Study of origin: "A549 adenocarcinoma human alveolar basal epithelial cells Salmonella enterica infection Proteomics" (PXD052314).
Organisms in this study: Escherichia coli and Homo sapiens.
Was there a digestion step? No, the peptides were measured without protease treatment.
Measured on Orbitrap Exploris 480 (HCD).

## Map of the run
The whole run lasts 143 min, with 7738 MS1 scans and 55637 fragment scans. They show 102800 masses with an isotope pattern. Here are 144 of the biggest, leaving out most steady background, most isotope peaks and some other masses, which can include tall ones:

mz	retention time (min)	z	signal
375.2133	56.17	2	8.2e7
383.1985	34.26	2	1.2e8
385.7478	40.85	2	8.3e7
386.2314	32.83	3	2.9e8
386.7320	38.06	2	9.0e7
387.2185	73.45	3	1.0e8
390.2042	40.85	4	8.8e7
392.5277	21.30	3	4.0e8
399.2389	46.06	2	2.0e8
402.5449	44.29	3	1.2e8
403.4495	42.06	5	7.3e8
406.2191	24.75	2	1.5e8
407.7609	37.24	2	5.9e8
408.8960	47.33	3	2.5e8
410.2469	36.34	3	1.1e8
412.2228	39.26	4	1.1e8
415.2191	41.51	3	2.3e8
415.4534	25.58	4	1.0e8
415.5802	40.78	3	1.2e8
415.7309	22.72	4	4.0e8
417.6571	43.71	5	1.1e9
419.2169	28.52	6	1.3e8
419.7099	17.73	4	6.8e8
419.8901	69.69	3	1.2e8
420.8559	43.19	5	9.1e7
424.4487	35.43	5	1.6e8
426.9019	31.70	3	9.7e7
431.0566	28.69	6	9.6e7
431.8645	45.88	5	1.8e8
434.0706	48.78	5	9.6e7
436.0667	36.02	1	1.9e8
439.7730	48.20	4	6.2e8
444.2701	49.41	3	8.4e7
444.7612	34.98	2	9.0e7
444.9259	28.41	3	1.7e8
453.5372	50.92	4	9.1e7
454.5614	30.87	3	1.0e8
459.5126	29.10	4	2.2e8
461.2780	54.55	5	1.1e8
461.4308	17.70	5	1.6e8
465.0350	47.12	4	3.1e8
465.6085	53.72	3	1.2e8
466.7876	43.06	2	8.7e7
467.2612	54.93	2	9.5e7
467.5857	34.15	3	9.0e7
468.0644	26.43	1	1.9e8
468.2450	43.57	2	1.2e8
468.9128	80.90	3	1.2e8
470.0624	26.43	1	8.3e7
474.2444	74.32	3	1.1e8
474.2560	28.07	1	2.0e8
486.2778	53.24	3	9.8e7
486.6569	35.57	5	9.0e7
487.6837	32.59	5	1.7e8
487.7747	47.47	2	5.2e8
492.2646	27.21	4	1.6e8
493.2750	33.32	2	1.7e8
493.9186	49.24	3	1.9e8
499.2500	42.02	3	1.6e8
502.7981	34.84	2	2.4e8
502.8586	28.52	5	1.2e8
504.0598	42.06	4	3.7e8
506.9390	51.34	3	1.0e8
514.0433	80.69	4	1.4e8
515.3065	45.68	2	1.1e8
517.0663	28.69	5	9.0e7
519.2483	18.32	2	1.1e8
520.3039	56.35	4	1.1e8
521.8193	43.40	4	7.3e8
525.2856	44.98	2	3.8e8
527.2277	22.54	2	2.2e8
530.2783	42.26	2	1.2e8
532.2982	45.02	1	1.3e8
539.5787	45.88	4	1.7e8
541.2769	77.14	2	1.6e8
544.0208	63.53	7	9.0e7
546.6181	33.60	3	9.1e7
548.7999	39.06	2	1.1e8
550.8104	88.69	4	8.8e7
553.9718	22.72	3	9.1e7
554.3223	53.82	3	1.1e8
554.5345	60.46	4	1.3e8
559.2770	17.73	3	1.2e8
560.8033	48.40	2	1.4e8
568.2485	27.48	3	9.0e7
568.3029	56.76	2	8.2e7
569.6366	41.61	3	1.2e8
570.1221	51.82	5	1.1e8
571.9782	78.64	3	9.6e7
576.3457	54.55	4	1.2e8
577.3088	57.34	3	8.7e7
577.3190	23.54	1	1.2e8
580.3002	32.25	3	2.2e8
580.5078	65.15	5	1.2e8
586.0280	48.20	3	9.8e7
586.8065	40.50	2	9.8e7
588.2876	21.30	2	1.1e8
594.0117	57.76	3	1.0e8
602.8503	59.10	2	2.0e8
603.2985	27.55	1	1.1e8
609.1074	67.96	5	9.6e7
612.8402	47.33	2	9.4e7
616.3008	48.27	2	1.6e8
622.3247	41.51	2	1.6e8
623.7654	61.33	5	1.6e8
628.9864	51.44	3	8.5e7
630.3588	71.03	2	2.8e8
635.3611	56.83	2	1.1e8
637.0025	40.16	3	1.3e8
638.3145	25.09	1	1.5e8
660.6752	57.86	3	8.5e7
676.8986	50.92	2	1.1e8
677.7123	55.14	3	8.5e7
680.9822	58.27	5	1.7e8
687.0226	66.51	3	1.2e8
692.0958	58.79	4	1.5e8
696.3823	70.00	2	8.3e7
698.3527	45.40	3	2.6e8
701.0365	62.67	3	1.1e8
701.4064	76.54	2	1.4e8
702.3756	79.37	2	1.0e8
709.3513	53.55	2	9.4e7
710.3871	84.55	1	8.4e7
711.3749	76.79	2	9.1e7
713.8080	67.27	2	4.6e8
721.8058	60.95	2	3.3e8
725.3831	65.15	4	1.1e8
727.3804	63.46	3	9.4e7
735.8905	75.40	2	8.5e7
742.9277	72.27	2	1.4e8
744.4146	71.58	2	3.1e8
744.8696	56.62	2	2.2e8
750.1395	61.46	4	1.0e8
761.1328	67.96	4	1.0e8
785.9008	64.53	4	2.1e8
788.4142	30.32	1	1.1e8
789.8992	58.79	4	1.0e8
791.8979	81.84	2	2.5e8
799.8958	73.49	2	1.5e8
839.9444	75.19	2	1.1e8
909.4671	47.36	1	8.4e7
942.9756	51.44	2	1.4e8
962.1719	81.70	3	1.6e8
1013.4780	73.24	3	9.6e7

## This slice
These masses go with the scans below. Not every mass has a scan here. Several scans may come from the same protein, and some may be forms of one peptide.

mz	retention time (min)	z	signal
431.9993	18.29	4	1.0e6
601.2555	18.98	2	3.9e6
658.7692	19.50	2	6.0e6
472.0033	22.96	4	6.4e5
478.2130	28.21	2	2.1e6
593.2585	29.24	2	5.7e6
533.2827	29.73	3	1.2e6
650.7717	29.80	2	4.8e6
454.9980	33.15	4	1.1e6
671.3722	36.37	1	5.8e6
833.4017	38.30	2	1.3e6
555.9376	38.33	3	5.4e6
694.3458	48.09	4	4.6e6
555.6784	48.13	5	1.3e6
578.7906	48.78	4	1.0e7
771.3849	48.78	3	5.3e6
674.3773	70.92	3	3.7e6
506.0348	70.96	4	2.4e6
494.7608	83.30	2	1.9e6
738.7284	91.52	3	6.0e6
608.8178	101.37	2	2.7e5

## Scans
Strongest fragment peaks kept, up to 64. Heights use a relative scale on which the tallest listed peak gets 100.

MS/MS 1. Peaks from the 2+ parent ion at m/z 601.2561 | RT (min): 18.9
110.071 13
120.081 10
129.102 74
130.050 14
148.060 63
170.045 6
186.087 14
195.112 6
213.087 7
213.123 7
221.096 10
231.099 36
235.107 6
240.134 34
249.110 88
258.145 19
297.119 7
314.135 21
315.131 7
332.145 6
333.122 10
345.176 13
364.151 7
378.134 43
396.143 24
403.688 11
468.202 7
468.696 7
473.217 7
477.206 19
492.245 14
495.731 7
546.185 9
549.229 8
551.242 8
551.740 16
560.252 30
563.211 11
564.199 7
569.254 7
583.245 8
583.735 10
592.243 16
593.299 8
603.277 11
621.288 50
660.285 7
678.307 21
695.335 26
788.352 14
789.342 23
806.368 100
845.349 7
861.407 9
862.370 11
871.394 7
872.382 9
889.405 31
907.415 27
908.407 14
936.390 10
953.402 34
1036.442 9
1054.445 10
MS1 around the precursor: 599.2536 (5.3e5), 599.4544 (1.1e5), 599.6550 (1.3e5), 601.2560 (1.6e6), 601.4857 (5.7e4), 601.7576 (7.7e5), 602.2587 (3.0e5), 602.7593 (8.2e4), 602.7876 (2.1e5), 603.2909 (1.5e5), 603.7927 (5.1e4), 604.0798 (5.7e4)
Explained peaks:
y1 148.060
y2 249.110
y3 396.143
b2 258.145
b3 345.176
b4 492.245
b5 621.288
b6 678.307
b7 806.368
b7²⁺ 403.688
b8 953.402
b8²⁺ 477.206
b9 1054.445
y1-H2O 130.050
y2-H2O 231.099
y3-CH4SO 332.145
y3-H2O 378.134
y5-H2O 563.211
y5-NH3 564.199
b2-H2O 240.134
b5-H2O 603.277
b7-H2O 788.352
b7-NH3 789.342
b8-CH4SO 889.405
b8-H2O²⁺ 468.202
b8-NH3²⁺ 468.696
b9-H2O 1036.442
parent-CH4SO²⁺ 569.254
internal-GQ 186.087
internal-SF 235.107
internal-EGQ-H2O 297.119
internal-EGQ 315.131
internal-GQM[+15.9949] 333.122
internal-ESF 364.151
imm(F) 120.081
Sequence: KESFEGQM[+15.9949]TE [secure]

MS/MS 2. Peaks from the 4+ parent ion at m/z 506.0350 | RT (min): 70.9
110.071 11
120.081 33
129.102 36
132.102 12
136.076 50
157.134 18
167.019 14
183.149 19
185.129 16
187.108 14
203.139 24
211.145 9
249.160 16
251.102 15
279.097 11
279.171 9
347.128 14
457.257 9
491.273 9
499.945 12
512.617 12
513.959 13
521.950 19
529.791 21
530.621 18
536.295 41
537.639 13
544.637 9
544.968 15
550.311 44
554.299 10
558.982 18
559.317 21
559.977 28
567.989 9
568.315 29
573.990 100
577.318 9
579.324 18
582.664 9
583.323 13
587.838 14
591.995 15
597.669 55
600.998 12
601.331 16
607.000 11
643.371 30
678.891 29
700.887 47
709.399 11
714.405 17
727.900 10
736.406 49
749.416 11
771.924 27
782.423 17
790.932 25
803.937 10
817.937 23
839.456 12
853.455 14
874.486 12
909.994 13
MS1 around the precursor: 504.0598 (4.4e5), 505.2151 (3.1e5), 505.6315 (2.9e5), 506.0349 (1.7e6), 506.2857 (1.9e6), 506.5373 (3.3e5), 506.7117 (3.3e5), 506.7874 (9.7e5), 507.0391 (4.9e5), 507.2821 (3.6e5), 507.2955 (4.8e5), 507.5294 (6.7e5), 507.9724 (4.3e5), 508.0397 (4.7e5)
Explained peaks:
y2 203.139
b9²⁺ 529.791
b10²⁺ 579.324
b11²⁺ 643.371
b12²⁺ 700.887
b13²⁺ 782.423
b13³⁺ 521.950
b15²⁺ 874.486
b15³⁺ 583.323
b16²⁺ 909.994
b16³⁺ 607.000
y2-H2O 185.129
b6-NH3 714.405
imm(F) 120.081
imm(Y) 136.076
Sequence: GFRRLTPTEVKDYLAAIA [probable]

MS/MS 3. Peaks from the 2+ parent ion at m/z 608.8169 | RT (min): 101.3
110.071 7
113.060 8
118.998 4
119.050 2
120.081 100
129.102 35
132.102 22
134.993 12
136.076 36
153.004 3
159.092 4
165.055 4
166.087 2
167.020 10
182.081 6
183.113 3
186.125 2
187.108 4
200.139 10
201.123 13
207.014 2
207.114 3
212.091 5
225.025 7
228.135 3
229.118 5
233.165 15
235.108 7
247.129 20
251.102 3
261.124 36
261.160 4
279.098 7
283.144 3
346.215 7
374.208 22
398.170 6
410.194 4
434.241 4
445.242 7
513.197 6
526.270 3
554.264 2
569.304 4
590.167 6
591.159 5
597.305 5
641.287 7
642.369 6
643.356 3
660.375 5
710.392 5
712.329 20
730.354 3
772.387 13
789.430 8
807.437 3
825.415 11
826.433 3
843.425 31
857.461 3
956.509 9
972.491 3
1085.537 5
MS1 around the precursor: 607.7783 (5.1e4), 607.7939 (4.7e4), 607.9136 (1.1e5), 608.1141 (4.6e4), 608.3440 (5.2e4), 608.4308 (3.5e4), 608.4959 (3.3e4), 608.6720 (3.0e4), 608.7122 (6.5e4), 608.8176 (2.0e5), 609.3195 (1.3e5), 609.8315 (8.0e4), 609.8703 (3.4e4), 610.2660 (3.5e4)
Explained peaks:
y1 132.102
y2 247.129
y3 410.194
y6 772.387
y7 843.425
y8 956.509
b2 261.124
b3 374.208
b4 445.242
b6 660.375
b7 807.437
b9 1085.537
y2-H2O 229.118
y7-H2O 825.415
b6-H2O 642.369
b7-H2O 789.430
a3 346.215
internal-AK 200.139
internal-SF-CO 207.114
internal-FI-CO 233.165
internal-SF 235.108
internal-YD-CO 251.102
internal-FI 261.160
internal-YD 279.098
internal-SFY 398.170
internal-AKSF 434.241
internal-SFYD 513.197
internal-KSFY 526.270
imm(F) 120.081
imm(Y) 136.076
Sequence: [+42.0106]-AFIAKSFYDL [secure]

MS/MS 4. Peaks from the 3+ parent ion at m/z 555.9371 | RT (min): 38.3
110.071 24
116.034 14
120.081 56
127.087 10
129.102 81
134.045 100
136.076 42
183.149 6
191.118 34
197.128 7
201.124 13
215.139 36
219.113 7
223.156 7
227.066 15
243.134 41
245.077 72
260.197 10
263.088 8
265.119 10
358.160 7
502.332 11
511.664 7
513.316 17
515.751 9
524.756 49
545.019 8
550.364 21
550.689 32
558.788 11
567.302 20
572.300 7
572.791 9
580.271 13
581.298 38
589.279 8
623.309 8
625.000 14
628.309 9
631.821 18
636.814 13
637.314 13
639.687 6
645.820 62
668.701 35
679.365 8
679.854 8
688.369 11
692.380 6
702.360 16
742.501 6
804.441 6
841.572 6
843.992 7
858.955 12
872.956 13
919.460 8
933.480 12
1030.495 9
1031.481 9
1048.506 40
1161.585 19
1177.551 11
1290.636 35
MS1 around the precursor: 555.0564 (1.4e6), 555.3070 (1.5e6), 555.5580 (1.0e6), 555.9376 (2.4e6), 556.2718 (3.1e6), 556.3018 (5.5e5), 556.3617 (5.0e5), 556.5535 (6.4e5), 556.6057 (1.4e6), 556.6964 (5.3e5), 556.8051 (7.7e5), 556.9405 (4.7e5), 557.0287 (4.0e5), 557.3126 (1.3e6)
Explained peaks:
y1 134.045
y2 263.088
b2 243.134
b6 804.441
b7 933.480
b8 1048.506
b8²⁺ 524.756
b9 1161.585
b9²⁺ 581.298
b10 1290.636
b10²⁺ 645.820
b11²⁺ 702.360
y1-H2O 116.034
y2-H2O 245.077
y3-H2O 358.160
b8-H2O 1030.495
b8-NH3 1031.481
b8-H2O²⁺ 515.751
b9-H2O²⁺ 572.300
b9-NH3²⁺ 572.791
b10-H2O²⁺ 636.814
b10-NH3²⁺ 637.314
a2 215.139
imm(Y) 136.076
Sequence: LEKRYNEDLELED [secure]

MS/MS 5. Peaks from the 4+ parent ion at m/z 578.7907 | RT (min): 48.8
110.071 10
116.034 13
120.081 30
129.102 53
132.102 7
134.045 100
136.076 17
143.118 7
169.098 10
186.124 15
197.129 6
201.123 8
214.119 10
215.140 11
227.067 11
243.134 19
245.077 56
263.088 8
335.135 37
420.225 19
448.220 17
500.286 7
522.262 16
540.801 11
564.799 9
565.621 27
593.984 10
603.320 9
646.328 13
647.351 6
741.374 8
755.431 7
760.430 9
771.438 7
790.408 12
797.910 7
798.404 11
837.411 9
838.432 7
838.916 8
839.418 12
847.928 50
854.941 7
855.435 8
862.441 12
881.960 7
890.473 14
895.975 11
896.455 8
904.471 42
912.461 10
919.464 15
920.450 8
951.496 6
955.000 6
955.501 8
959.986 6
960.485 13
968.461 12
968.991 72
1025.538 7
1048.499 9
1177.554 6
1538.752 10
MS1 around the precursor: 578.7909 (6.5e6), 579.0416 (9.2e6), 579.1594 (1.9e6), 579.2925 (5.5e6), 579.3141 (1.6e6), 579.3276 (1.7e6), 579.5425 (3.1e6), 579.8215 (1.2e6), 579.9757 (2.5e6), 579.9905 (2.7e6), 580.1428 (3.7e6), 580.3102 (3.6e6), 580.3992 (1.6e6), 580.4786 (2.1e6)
Compared with scan 4, the neutral mass is about 646.34 Da heavier. The peaks in common include that scan's y1 and y2. Moved by the same mass, divided by the ion's charge: that scan's b8²⁺ to 847.928 (b14²⁺ here), b9²⁺ to 904.471 (b15²⁺ here), b10²⁺ to 968.991 (b16²⁺ here), b11²⁺ to 1025.538 (b17²⁺ here).
Explained peaks:
y1 134.045
y2 263.088
b2 214.119
b5 500.286
b6 647.351
b7 760.430
b13²⁺ 790.408
b14²⁺ 847.928
b14³⁺ 565.621
b15²⁺ 904.471
b15³⁺ 603.320
b16²⁺ 968.991
b16³⁺ 646.328
b17²⁺ 1025.538
y1-H2O 116.034
y2-H2O 245.077
b14-H2O²⁺ 838.916
b14-NH3²⁺ 839.418
b16-H2O²⁺ 959.986
b16-NH3²⁺ 960.485
a2 186.124
internal-LE-CO 215.140
internal-LE 243.134
imm(F) 120.081
imm(Y) 136.076
Sequence: VNGKTFLEKRYNEDLELED [secure]

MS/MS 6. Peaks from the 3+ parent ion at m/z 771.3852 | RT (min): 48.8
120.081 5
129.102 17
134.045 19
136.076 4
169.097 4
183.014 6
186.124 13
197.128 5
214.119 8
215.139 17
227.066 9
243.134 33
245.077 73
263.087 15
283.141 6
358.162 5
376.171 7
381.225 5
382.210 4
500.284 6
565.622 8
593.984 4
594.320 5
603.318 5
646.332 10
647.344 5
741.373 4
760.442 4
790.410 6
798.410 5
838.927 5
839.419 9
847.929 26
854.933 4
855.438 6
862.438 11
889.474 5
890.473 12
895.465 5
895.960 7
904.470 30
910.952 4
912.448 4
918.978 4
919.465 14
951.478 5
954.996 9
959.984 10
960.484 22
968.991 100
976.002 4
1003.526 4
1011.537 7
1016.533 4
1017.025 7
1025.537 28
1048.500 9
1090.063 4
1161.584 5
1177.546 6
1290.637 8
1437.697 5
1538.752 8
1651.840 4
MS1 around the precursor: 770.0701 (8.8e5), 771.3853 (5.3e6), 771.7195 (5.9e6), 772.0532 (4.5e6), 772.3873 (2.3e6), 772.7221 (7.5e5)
The same neutral mass as scan 5, at another charge and at about the same time. Shared peaks include scan 5's b7, b13²⁺, b14²⁺, b15²⁺, b16²⁺, b17²⁺, y1 and y2.
Explained peaks:
y1 134.045
y2 263.087
y3 376.171
b2 214.119
b5 500.284
b6 647.344
b7 760.442
b8 889.474
b13²⁺ 790.410
b14²⁺ 847.929
b15²⁺ 904.470
b16²⁺ 968.991
b17²⁺ 1025.537
b18²⁺ 1090.063
y2-H2O 245.077
y3-H2O 358.162
b4-H2O 381.225
b4-NH3 382.210
b14-H2O²⁺ 838.927
b14-NH3²⁺ 839.419
b15-H2O²⁺ 895.465
b15-NH3²⁺ 895.960
b16-H2O²⁺ 959.984
b16-NH3²⁺ 960.484
b17-H2O²⁺ 1016.533
b17-NH3²⁺ 1017.025
a2 186.124
internal-LE-CO 215.139
internal-LE 243.134
imm(F) 120.081
imm(Y) 136.076
Sequence: VNGKTFLEKRYNEDLELED [secure]

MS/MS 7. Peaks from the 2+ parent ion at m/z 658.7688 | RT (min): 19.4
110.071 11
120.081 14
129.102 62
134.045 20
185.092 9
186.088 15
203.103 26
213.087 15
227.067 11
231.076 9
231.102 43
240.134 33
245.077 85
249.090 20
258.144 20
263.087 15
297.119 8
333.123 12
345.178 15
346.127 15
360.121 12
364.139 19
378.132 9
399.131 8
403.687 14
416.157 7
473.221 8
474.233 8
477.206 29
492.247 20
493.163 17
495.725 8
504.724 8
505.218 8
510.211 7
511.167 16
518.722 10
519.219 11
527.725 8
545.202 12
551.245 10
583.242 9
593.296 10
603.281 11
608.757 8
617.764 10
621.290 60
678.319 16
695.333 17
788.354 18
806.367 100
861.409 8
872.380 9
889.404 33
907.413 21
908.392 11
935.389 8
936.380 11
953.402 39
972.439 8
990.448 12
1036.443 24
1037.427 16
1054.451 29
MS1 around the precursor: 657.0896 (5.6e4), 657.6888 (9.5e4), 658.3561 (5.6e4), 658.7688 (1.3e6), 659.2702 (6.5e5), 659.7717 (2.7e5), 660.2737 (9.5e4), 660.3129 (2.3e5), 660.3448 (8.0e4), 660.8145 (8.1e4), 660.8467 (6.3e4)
Compared with scan 1, the neutral mass is about 115.03 Da heavier. Recurring here: that scan's b3, b4, b5, b7, b7²⁺, b8, b8²⁺ and b9. Moved by the same mass: scan 1's y1 to 263.087 (y2 here), y2 to 364.139 (y3 here), y3 to 511.167 (y4 here).
Explained peaks:
y1 134.045
y2 263.087
y3 364.139
y4 511.167
b2 258.144
b3 345.178
b4 492.247
b5 621.290
b7 806.367
b7²⁺ 403.687
b8 953.402
b8²⁺ 477.206
b9 1054.451
b9²⁺ 527.725
y2-H2O 245.077
y3-H2O 346.127
y4-H2O 493.163
b2-H2O 240.134
b4-H2O 474.233
b5-H2O 603.281
b7-H2O 788.354
b8-CH4SO 889.404
b8-H2O 935.389
b8-NH3 936.380
b9-CH4SO 990.448
b9-H2O 1036.443
b9-NH3 1037.427
b9-H2O²⁺ 518.722
b9-NH3²⁺ 519.219
b10-H2O²⁺ 583.242
a5 593.296
internal-GQ 186.088
internal-M[+15.9949]T 249.090
internal-GQM[+15.9949] 333.123
internal-M[+15.9949]TE-H2O 360.121
internal-M[+15.9949]TE 378.132
imm(F) 120.081
Sequence: KESFEGQM[+15.9949]TED [secure]

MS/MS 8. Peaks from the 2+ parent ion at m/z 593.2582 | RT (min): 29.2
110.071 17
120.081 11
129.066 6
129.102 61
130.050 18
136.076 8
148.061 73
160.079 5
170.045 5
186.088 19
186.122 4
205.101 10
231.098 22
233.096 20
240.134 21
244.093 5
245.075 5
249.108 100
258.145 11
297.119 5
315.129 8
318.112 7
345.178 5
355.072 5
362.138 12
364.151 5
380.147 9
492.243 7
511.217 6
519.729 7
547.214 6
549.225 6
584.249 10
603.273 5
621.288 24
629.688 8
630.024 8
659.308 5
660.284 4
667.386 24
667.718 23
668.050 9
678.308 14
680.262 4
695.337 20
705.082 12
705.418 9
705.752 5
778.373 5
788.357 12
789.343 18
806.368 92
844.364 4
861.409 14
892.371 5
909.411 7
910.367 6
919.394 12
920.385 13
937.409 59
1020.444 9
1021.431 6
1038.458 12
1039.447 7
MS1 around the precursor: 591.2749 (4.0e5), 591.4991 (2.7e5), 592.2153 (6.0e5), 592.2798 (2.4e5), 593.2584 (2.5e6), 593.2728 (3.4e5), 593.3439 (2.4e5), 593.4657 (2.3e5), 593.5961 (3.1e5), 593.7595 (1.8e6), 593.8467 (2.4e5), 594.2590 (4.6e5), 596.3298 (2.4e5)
Against scan 1, the neutral mass is about 16.00 Da lighter. The peaks in common include scan 1's b2, b3, b4, b5, b6, b7, y1 and y2. Moved by the same mass: that scan's b8 to 937.409, b9 to 1038.458, y3 to 380.147.
Explained peaks:
y1 148.061
y2 249.108
y3 380.147
b2 258.145
b3 345.178
b4 492.243
b5 621.288
b6 678.308
b7 806.368
b8 937.409
b9 1038.458
b9²⁺ 519.729
y1-H2O 130.050
y2-H2O 231.098
y3-H2O 362.138
y5-H2O 547.214
y8-H2O 910.367
b2-H2O 240.134
b5-H2O 603.273
b7-H2O 788.357
b7-NH3 789.343
b8-H2O 919.394
b8-NH3 920.385
b9-H2O 1020.444
b9-NH3 1021.431
b9-NH3²⁺ 511.217
a7 778.373
a8 909.411
parent-H2O²⁺ 584.249
internal-GQ 186.088
internal-MT-CO 205.101
internal-MT 233.096
internal-EGQ-H2O 297.119
internal-EGQ 315.129
internal-ESF 364.151
imm(F) 120.081
Sequence: KESFEGQMTE [secure]

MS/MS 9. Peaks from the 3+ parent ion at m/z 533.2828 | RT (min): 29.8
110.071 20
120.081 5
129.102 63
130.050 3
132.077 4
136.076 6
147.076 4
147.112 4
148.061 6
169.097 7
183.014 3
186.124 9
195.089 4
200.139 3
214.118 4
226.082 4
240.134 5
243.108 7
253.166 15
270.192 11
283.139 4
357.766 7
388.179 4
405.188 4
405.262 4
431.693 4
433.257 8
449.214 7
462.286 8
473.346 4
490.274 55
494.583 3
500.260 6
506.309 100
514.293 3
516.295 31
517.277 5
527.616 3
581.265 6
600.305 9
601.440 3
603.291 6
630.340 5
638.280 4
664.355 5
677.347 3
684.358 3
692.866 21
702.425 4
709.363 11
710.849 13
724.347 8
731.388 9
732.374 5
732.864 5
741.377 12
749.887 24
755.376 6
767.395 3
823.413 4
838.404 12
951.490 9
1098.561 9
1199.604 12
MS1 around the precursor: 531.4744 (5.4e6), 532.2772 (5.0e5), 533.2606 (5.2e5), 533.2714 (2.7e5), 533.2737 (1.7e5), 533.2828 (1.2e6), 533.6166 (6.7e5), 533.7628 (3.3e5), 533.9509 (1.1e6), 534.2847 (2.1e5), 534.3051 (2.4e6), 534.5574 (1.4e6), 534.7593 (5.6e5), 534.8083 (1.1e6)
Explained peaks:
y1 148.061
y4 581.265
y5 709.363
y6 838.404
y7 951.490
y8 1098.561
y9 1199.604
y9²⁺ 600.305
y10²⁺ 664.355
y11²⁺ 692.866
y12²⁺ 749.887
y12³⁺ 500.260
b2 214.118
y1-H2O 130.050
y11-NH3²⁺ 684.358
y12-NH3²⁺ 741.377
a2 186.124
imm(F) 120.081
imm(Y) 136.076
Sequence: VNGKTFLEKRYNE [secure]

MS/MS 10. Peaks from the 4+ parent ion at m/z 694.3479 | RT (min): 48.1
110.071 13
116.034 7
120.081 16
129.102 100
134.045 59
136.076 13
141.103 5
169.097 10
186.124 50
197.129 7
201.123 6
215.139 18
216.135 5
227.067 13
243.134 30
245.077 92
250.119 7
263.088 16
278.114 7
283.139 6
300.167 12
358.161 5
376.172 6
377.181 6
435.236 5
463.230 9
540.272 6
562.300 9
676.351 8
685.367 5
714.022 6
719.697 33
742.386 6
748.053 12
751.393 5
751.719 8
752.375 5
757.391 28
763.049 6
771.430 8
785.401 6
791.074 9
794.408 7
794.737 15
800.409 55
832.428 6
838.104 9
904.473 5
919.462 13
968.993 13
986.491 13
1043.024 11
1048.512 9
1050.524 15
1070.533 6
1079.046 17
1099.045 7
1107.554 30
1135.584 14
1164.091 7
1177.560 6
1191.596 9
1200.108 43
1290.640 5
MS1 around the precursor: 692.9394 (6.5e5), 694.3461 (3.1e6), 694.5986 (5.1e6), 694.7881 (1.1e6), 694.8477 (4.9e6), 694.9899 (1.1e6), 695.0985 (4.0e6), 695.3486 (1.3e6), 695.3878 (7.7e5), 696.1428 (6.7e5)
Against scan 6, this peptide measures about 462.23 Da heavier. The peaks in common include that scan's y1, y2 and y3. Shifted by that mass, divided by the ion's charge: scan 6's b2 to 676.351 (b6 here), b14²⁺ to 1079.046 (b18²⁺ here), b15²⁺ to 1135.584 (b19²⁺ here), b16²⁺ to 1200.108 (b20²⁺ here).
Explained peaks:
y1 134.045
y2 263.088
y3 376.172
b2 186.124
b3 300.167
b4 463.230
b5 562.300
b6 676.351
b18²⁺ 1079.046
b18³⁺ 719.697
b19²⁺ 1135.584
b19³⁺ 757.391
b20²⁺ 1200.108
b20³⁺ 800.409
b21³⁺ 838.104
y1-H2O 116.034
y2-H2O 245.077
y3-H2O 358.161
b2-NH3 169.097
b3-NH3 283.139
b18-NH3²⁺ 1070.533
b20-NH3²⁺ 1191.596
a4 435.236
internal-LE-CO 215.139
internal-LE 243.134
internal-NY-CO 250.119
internal-NY 278.114
internal-NYV 377.181
imm(F) 120.081
imm(Y) 136.076
Sequence: GKNYVNGKTFLEKRYNEDLELED [probable]

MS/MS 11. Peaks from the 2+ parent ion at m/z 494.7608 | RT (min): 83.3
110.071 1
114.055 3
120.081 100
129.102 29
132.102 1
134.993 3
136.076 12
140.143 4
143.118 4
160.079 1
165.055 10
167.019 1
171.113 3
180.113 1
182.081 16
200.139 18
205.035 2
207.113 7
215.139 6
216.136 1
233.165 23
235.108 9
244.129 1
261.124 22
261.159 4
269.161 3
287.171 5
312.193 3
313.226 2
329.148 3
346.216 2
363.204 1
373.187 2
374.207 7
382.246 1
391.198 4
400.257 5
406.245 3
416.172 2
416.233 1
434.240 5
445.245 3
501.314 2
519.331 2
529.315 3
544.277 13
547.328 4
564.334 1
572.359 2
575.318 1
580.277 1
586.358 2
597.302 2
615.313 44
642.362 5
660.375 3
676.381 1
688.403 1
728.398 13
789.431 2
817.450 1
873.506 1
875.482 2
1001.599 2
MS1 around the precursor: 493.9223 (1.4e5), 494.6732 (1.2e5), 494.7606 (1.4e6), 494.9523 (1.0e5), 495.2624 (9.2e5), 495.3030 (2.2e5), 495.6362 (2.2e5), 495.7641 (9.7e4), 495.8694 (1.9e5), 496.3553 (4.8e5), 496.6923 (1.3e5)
Against scan 3, this peptide measures about 228.11 Da lighter. Recurring here: that scan's b2, b3, b4 and b6. Shifted by that mass: scan 3's y3 to 182.081 (y1 here), y6 to 544.277 (y4 here), y7 to 615.313 (y5 here), y8 to 728.398 (y6 here).
Explained peaks:
y1 182.081
y2 329.148
y4 544.277
y5 615.313
y6 728.398
b1 114.055
b2 261.124
b3 374.207
b4 445.245
b5²⁺ 287.171
b6 660.375
y5-H2O 597.302
b6-H2O 642.362
b7-H2O 789.431
a3 346.216
internal-AK 200.139
internal-SF-CO 207.113
internal-KS 216.136
internal-FI-CO 233.165
internal-SF 235.108
internal-FI 261.159
internal-IAK 313.226
internal-KSF 363.204
internal-IAKS 400.257
internal-AKSF 434.240
imm(F) 120.081
imm(Y) 136.076
Sequence: [+42.0106]-AFIAKSFY [secure]

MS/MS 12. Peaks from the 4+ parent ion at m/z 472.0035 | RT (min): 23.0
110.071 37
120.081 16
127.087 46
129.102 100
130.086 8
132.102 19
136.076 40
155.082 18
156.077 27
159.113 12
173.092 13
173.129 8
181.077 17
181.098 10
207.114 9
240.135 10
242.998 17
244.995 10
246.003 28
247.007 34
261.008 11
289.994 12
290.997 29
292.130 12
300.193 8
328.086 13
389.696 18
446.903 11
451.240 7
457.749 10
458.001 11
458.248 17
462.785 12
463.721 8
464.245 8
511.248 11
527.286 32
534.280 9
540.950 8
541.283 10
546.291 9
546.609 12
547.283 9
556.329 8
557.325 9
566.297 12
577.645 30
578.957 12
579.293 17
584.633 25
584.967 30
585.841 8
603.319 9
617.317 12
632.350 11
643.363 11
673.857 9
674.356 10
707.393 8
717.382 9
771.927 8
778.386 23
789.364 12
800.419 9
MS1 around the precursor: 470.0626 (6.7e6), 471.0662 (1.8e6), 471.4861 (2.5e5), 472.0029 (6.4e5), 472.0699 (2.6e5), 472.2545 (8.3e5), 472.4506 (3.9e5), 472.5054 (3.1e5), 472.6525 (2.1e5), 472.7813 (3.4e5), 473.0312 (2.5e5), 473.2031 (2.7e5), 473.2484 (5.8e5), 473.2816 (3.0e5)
Explained peaks:
y1 132.102
y3 300.193
y5 557.325
y10²⁺ 585.841
y13²⁺ 771.927
y15³⁺ 577.645
y16⁴⁺ 457.749
b2 155.082
y8-H2O²⁺ 462.785
a2 127.087
y16⁴⁺ iso1 458.001
y16⁴⁺ iso2 458.248
Sequence: GPSTEKDLDEKKKEPAI [secure]

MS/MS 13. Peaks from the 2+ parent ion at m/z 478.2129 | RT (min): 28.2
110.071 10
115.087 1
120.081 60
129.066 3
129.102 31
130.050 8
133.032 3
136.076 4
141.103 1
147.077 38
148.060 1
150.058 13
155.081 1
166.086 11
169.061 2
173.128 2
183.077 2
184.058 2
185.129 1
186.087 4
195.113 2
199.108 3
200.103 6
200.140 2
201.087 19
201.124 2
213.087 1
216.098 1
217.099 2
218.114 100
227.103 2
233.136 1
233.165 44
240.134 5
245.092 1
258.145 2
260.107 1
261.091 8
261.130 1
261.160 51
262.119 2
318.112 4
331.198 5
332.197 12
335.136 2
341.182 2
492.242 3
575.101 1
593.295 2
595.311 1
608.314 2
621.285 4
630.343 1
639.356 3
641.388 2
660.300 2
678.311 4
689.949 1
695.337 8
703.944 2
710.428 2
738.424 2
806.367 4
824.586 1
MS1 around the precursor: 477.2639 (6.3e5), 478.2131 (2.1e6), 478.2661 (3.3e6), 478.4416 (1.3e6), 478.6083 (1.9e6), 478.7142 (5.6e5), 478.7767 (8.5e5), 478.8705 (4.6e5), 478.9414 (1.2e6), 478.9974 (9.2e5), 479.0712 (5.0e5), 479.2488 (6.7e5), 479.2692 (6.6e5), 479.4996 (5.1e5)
Against scan 8, the neutral mass is about 230.09 Da lighter. The peaks in common include that scan's b2, b4, b5, b6 and b7. Moved by the same mass: that scan's y3 to 150.058 (y1 here).
Explained peaks:
y1 150.058
y3 335.136
b2 258.145
b4 492.242
b5 621.285
b6 678.311
b7 806.367
y2-H2O 260.107
y2-NH3 261.091
y3-NH3 318.112
b2-H2O 240.134
b6-H2O 660.300
a5 593.295
imm(F) 120.081
Sequence: KESFEGQM [secure]

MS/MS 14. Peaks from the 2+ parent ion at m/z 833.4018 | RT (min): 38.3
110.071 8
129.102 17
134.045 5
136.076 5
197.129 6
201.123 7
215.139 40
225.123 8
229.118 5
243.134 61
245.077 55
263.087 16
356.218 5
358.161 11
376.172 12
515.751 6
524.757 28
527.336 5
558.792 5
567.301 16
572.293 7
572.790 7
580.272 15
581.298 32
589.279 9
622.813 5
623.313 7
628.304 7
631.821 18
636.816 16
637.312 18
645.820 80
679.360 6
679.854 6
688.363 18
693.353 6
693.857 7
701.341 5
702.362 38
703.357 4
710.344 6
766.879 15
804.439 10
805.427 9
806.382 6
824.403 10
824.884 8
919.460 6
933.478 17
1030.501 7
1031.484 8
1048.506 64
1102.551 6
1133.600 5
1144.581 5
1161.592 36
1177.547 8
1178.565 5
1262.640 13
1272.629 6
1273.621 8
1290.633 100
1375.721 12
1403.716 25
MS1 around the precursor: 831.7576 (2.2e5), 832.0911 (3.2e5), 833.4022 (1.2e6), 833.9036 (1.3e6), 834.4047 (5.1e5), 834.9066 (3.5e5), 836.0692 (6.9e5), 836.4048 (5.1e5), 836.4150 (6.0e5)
The same neutral mass as scan 4, at another charge and at about the same time. Recurring here: that scan's b8²⁺, b9, b9²⁺, b10, b10²⁺, b11²⁺, y1 and y2.
Explained peaks:
y1 134.045
y2 263.087
y3 376.172
b2 243.134
b4 527.336
b6 804.439
b7 933.478
b8 1048.506
b8²⁺ 524.757
b9 1161.592
b9²⁺ 581.298
b10 1290.633
b10²⁺ 645.820
b11 1403.716
b11²⁺ 702.362
b12²⁺ 766.879
y2-H2O 245.077
y3-H2O 358.161
b2-H2O 225.123
b8-H2O 1030.501
b8-NH3 1031.484
b8-H2O²⁺ 515.751
b9-H2O²⁺ 572.293
b9-NH3²⁺ 572.790
b10-H2O 1272.629
b10-H2O²⁺ 636.816
b10-NH3²⁺ 637.312
b11-H2O²⁺ 693.353
a2 215.139
a9 1133.600
a10 1262.640
a11 1375.721
parent-H2O²⁺ 824.403
parent-NH3²⁺ 824.884
internal-DL-CO 201.123
internal-DL 229.118
internal-LEL 356.218
imm(Y) 136.076
b11-H2O²⁺ iso1 693.857
Sequence: LEKRYNEDLELED [secure]

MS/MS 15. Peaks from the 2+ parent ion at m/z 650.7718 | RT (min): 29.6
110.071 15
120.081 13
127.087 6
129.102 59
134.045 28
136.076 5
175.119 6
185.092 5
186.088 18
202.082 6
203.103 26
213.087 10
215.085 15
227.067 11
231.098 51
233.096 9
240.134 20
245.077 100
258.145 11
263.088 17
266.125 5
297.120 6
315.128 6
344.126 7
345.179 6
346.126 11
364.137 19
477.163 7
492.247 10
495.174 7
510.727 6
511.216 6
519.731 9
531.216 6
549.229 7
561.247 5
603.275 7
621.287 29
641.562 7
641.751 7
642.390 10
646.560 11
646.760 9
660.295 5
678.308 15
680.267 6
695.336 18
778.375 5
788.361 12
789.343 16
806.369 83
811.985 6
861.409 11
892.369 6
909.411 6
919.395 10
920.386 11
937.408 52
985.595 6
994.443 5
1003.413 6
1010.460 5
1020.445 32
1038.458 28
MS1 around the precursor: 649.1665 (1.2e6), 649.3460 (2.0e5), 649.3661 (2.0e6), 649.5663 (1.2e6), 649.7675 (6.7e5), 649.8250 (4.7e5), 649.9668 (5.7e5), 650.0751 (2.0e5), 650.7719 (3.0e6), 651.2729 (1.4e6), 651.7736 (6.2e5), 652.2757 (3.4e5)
Compared with scan 7, this peptide measures about 15.99 Da lighter. Recurring here: scan 7's b2, b3, b4, b5, b7, y1, y2 and y3. Moved by the same mass, divided by the ion's charge: scan 7's b8 to 937.408, b9 to 1038.458, b9²⁺ to 519.731, y4 to 495.174.
Explained peaks:
y1 134.045
y2 263.088
y3 364.137
y4 495.174
b2 258.145
b3 345.179
b4 492.247
b5 621.287
b6 678.308
b7 806.369
b8 937.408
b9 1038.458
b9²⁺ 519.731
y2-H2O 245.077
y3-H2O 346.126
y4-H2O 477.163
b2-H2O 240.134
b5-H2O 603.275
b6-H2O 660.295
b7-H2O 788.361
b7-NH3 789.343
b8-H2O 919.395
b8-NH3 920.386
b9-H2O 1020.445
b9-H2O²⁺ 510.727
b9-NH3²⁺ 511.216
a7 778.375
a8 909.411
a9 1010.460
internal-GQ 186.088
internal-TE-CO 203.103
internal-TE-H2O 213.087
internal-MT-H2O 215.085
internal-TE 231.098
internal-MT 233.096
internal-EGQ-H2O 297.120
internal-EGQ 315.128
imm(F) 120.081
Sequence: KESFEGQMTED [secure]

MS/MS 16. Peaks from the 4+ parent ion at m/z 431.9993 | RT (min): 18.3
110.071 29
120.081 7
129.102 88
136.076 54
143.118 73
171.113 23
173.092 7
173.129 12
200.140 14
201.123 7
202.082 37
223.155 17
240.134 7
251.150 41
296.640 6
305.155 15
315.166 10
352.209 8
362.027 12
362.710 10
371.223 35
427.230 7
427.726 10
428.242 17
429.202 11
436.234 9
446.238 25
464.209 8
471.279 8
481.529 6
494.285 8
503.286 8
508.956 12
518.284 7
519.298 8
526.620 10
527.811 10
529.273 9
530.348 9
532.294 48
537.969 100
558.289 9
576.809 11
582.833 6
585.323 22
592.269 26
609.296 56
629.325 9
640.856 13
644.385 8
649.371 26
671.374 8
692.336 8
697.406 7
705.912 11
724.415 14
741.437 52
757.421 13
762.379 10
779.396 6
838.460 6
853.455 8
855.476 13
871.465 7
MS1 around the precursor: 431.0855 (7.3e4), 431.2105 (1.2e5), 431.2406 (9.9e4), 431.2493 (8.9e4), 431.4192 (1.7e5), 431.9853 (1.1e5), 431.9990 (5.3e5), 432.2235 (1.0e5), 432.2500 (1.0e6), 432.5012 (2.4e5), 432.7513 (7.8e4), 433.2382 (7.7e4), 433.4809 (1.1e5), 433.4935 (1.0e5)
Explained peaks:
y5 644.385
y6 741.437
y6²⁺ 371.223
y7 855.476
y9²⁺ 527.811
y9³⁺ 352.209
y10²⁺ 585.323
y11²⁺ 649.371
y12²⁺ 705.912
y13³⁺ 508.956
y14³⁺ 537.969
b2 201.123
b3 315.166
b6 671.374
y6-NH3 724.415
y7-NH3 838.460
y9-NH3²⁺ 519.298
y10-NH3²⁺ 576.809
y11-NH3²⁺ 640.856
y12-NH3²⁺ 697.406
b10-H2O²⁺ 532.294
a2 173.129
internal-AK 200.140
internal-SN 202.082
Sequence: ISNLKDAKNPNLRKN [secure]

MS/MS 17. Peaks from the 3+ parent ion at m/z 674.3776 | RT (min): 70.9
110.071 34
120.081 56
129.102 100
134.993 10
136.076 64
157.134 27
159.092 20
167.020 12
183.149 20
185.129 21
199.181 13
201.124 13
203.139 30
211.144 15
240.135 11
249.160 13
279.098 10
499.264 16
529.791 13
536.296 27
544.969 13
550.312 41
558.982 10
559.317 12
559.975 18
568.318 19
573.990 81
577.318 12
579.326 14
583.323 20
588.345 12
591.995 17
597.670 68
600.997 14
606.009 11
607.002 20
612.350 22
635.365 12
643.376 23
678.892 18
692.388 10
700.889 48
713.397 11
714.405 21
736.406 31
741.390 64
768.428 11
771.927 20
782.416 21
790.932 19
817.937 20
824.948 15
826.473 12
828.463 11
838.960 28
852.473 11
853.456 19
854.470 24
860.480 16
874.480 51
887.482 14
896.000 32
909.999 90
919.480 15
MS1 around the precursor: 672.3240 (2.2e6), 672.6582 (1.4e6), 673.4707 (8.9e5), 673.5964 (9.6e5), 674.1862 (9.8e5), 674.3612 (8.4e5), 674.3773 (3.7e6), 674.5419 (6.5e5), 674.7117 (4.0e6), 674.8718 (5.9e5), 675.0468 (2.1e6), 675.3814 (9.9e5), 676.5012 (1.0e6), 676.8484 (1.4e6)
The same neutral mass as scan 2, in a different charge state and at about the same time. Shared peaks include that scan's b9²⁺, b10²⁺, b11²⁺, b12²⁺, b13²⁺, b15²⁺, b16²⁺ and y2.
Explained peaks:
y2 203.139
b9²⁺ 529.791
b10²⁺ 579.326
b11²⁺ 643.376
b12²⁺ 700.889
b13²⁺ 782.416
b14²⁺ 838.960
b15²⁺ 874.480
b16²⁺ 909.999
y2-H2O 185.129
b6-NH3 714.405
imm(F) 120.081
imm(Y) 136.076
Sequence: GFRRLTPTEVKDYLAAIA [probable]

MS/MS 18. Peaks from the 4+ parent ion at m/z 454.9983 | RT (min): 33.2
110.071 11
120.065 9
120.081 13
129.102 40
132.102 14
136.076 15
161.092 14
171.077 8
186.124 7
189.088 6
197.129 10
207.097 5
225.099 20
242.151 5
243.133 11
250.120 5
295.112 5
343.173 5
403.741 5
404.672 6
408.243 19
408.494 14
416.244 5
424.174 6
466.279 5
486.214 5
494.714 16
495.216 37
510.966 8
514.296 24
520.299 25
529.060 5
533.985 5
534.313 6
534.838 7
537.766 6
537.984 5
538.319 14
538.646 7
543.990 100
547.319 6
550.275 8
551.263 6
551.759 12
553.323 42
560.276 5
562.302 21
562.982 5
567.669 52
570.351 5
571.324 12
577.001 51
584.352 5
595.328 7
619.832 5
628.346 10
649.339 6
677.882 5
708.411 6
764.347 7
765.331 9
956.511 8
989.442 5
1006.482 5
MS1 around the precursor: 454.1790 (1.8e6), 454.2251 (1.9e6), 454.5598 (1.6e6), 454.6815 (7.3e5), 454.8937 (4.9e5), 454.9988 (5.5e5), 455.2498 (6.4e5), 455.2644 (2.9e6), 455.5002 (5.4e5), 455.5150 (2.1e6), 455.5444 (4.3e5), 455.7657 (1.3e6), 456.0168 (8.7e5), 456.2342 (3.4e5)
Explained peaks:
y3 466.279
y4 595.328
y5 708.411
y7 956.511
y9²⁺ 571.324
y10²⁺ 628.346
y11²⁺ 677.882
b2 186.124
b5 562.302
y10-NH3²⁺ 619.832
imm(F) 120.081
imm(Y) 136.076
Sequence: GKNYVNGKTFLEKRY [probable]

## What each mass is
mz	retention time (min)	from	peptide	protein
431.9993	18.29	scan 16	ISNLKDAKNPNLRKN	TCEA1
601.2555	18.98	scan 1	KESFEGQM[+15.9949]TE	PSMA2
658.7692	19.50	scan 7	KESFEGQM[+15.9949]TED	PSMA2
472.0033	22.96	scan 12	GPSTEKDLDEKKKEPAI	TCEA1
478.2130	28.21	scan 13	KESFEGQM	PSMA2
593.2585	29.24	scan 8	KESFEGQMTE	PSMA2
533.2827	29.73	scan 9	VNGKTFLEKRYNE	PSMA2
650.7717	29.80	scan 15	KESFEGQMTED	PSMA2
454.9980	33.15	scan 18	GKNYVNGKTFLEKRY	PSMA2
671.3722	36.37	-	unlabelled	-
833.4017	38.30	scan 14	LEKRYNEDLELED	PSMA2
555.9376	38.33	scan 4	LEKRYNEDLELED	PSMA2
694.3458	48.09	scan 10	GKNYVNGKTFLEKRYNEDLELED	PSMA2
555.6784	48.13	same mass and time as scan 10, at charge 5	GKNYVNGKTFLEKRYNEDLELED	PSMA2
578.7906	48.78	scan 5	VNGKTFLEKRYNEDLELED	PSMA2
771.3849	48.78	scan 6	VNGKTFLEKRYNEDLELED	PSMA2
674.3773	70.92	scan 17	GFRRLTPTEVKDYLAAIA	PSMA2
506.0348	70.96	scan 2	GFRRLTPTEVKDYLAAIA	PSMA2
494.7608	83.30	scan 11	[+42.0106]-AFIAKSFY	GPX2
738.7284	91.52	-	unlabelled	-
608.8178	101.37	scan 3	[+42.0106]-AFIAKSFYDL	GPX2

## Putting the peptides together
- Scans 1, 2, 4, 5, 6, 7, 8, 9, 10, 13, 14, 15, 17 and 18: 9 peptides of Proteasome subunit alpha type-2 (PSMA2, P25787). These scans cover residues 164-186, 196-206 and 217-234 of its 234 residues.
- Scans 3 and 11: 2 peptides of Glutathione peroxidase 2 (GPX2, P18283). These scans cover residues 2-11 of its 190 residues.
- Scans 12 and 16: 2 peptides of Transcription elongation factor A protein 1 (TCEA1, P23193). These scans cover residues 79-95 and 195-209 of its 301 residues.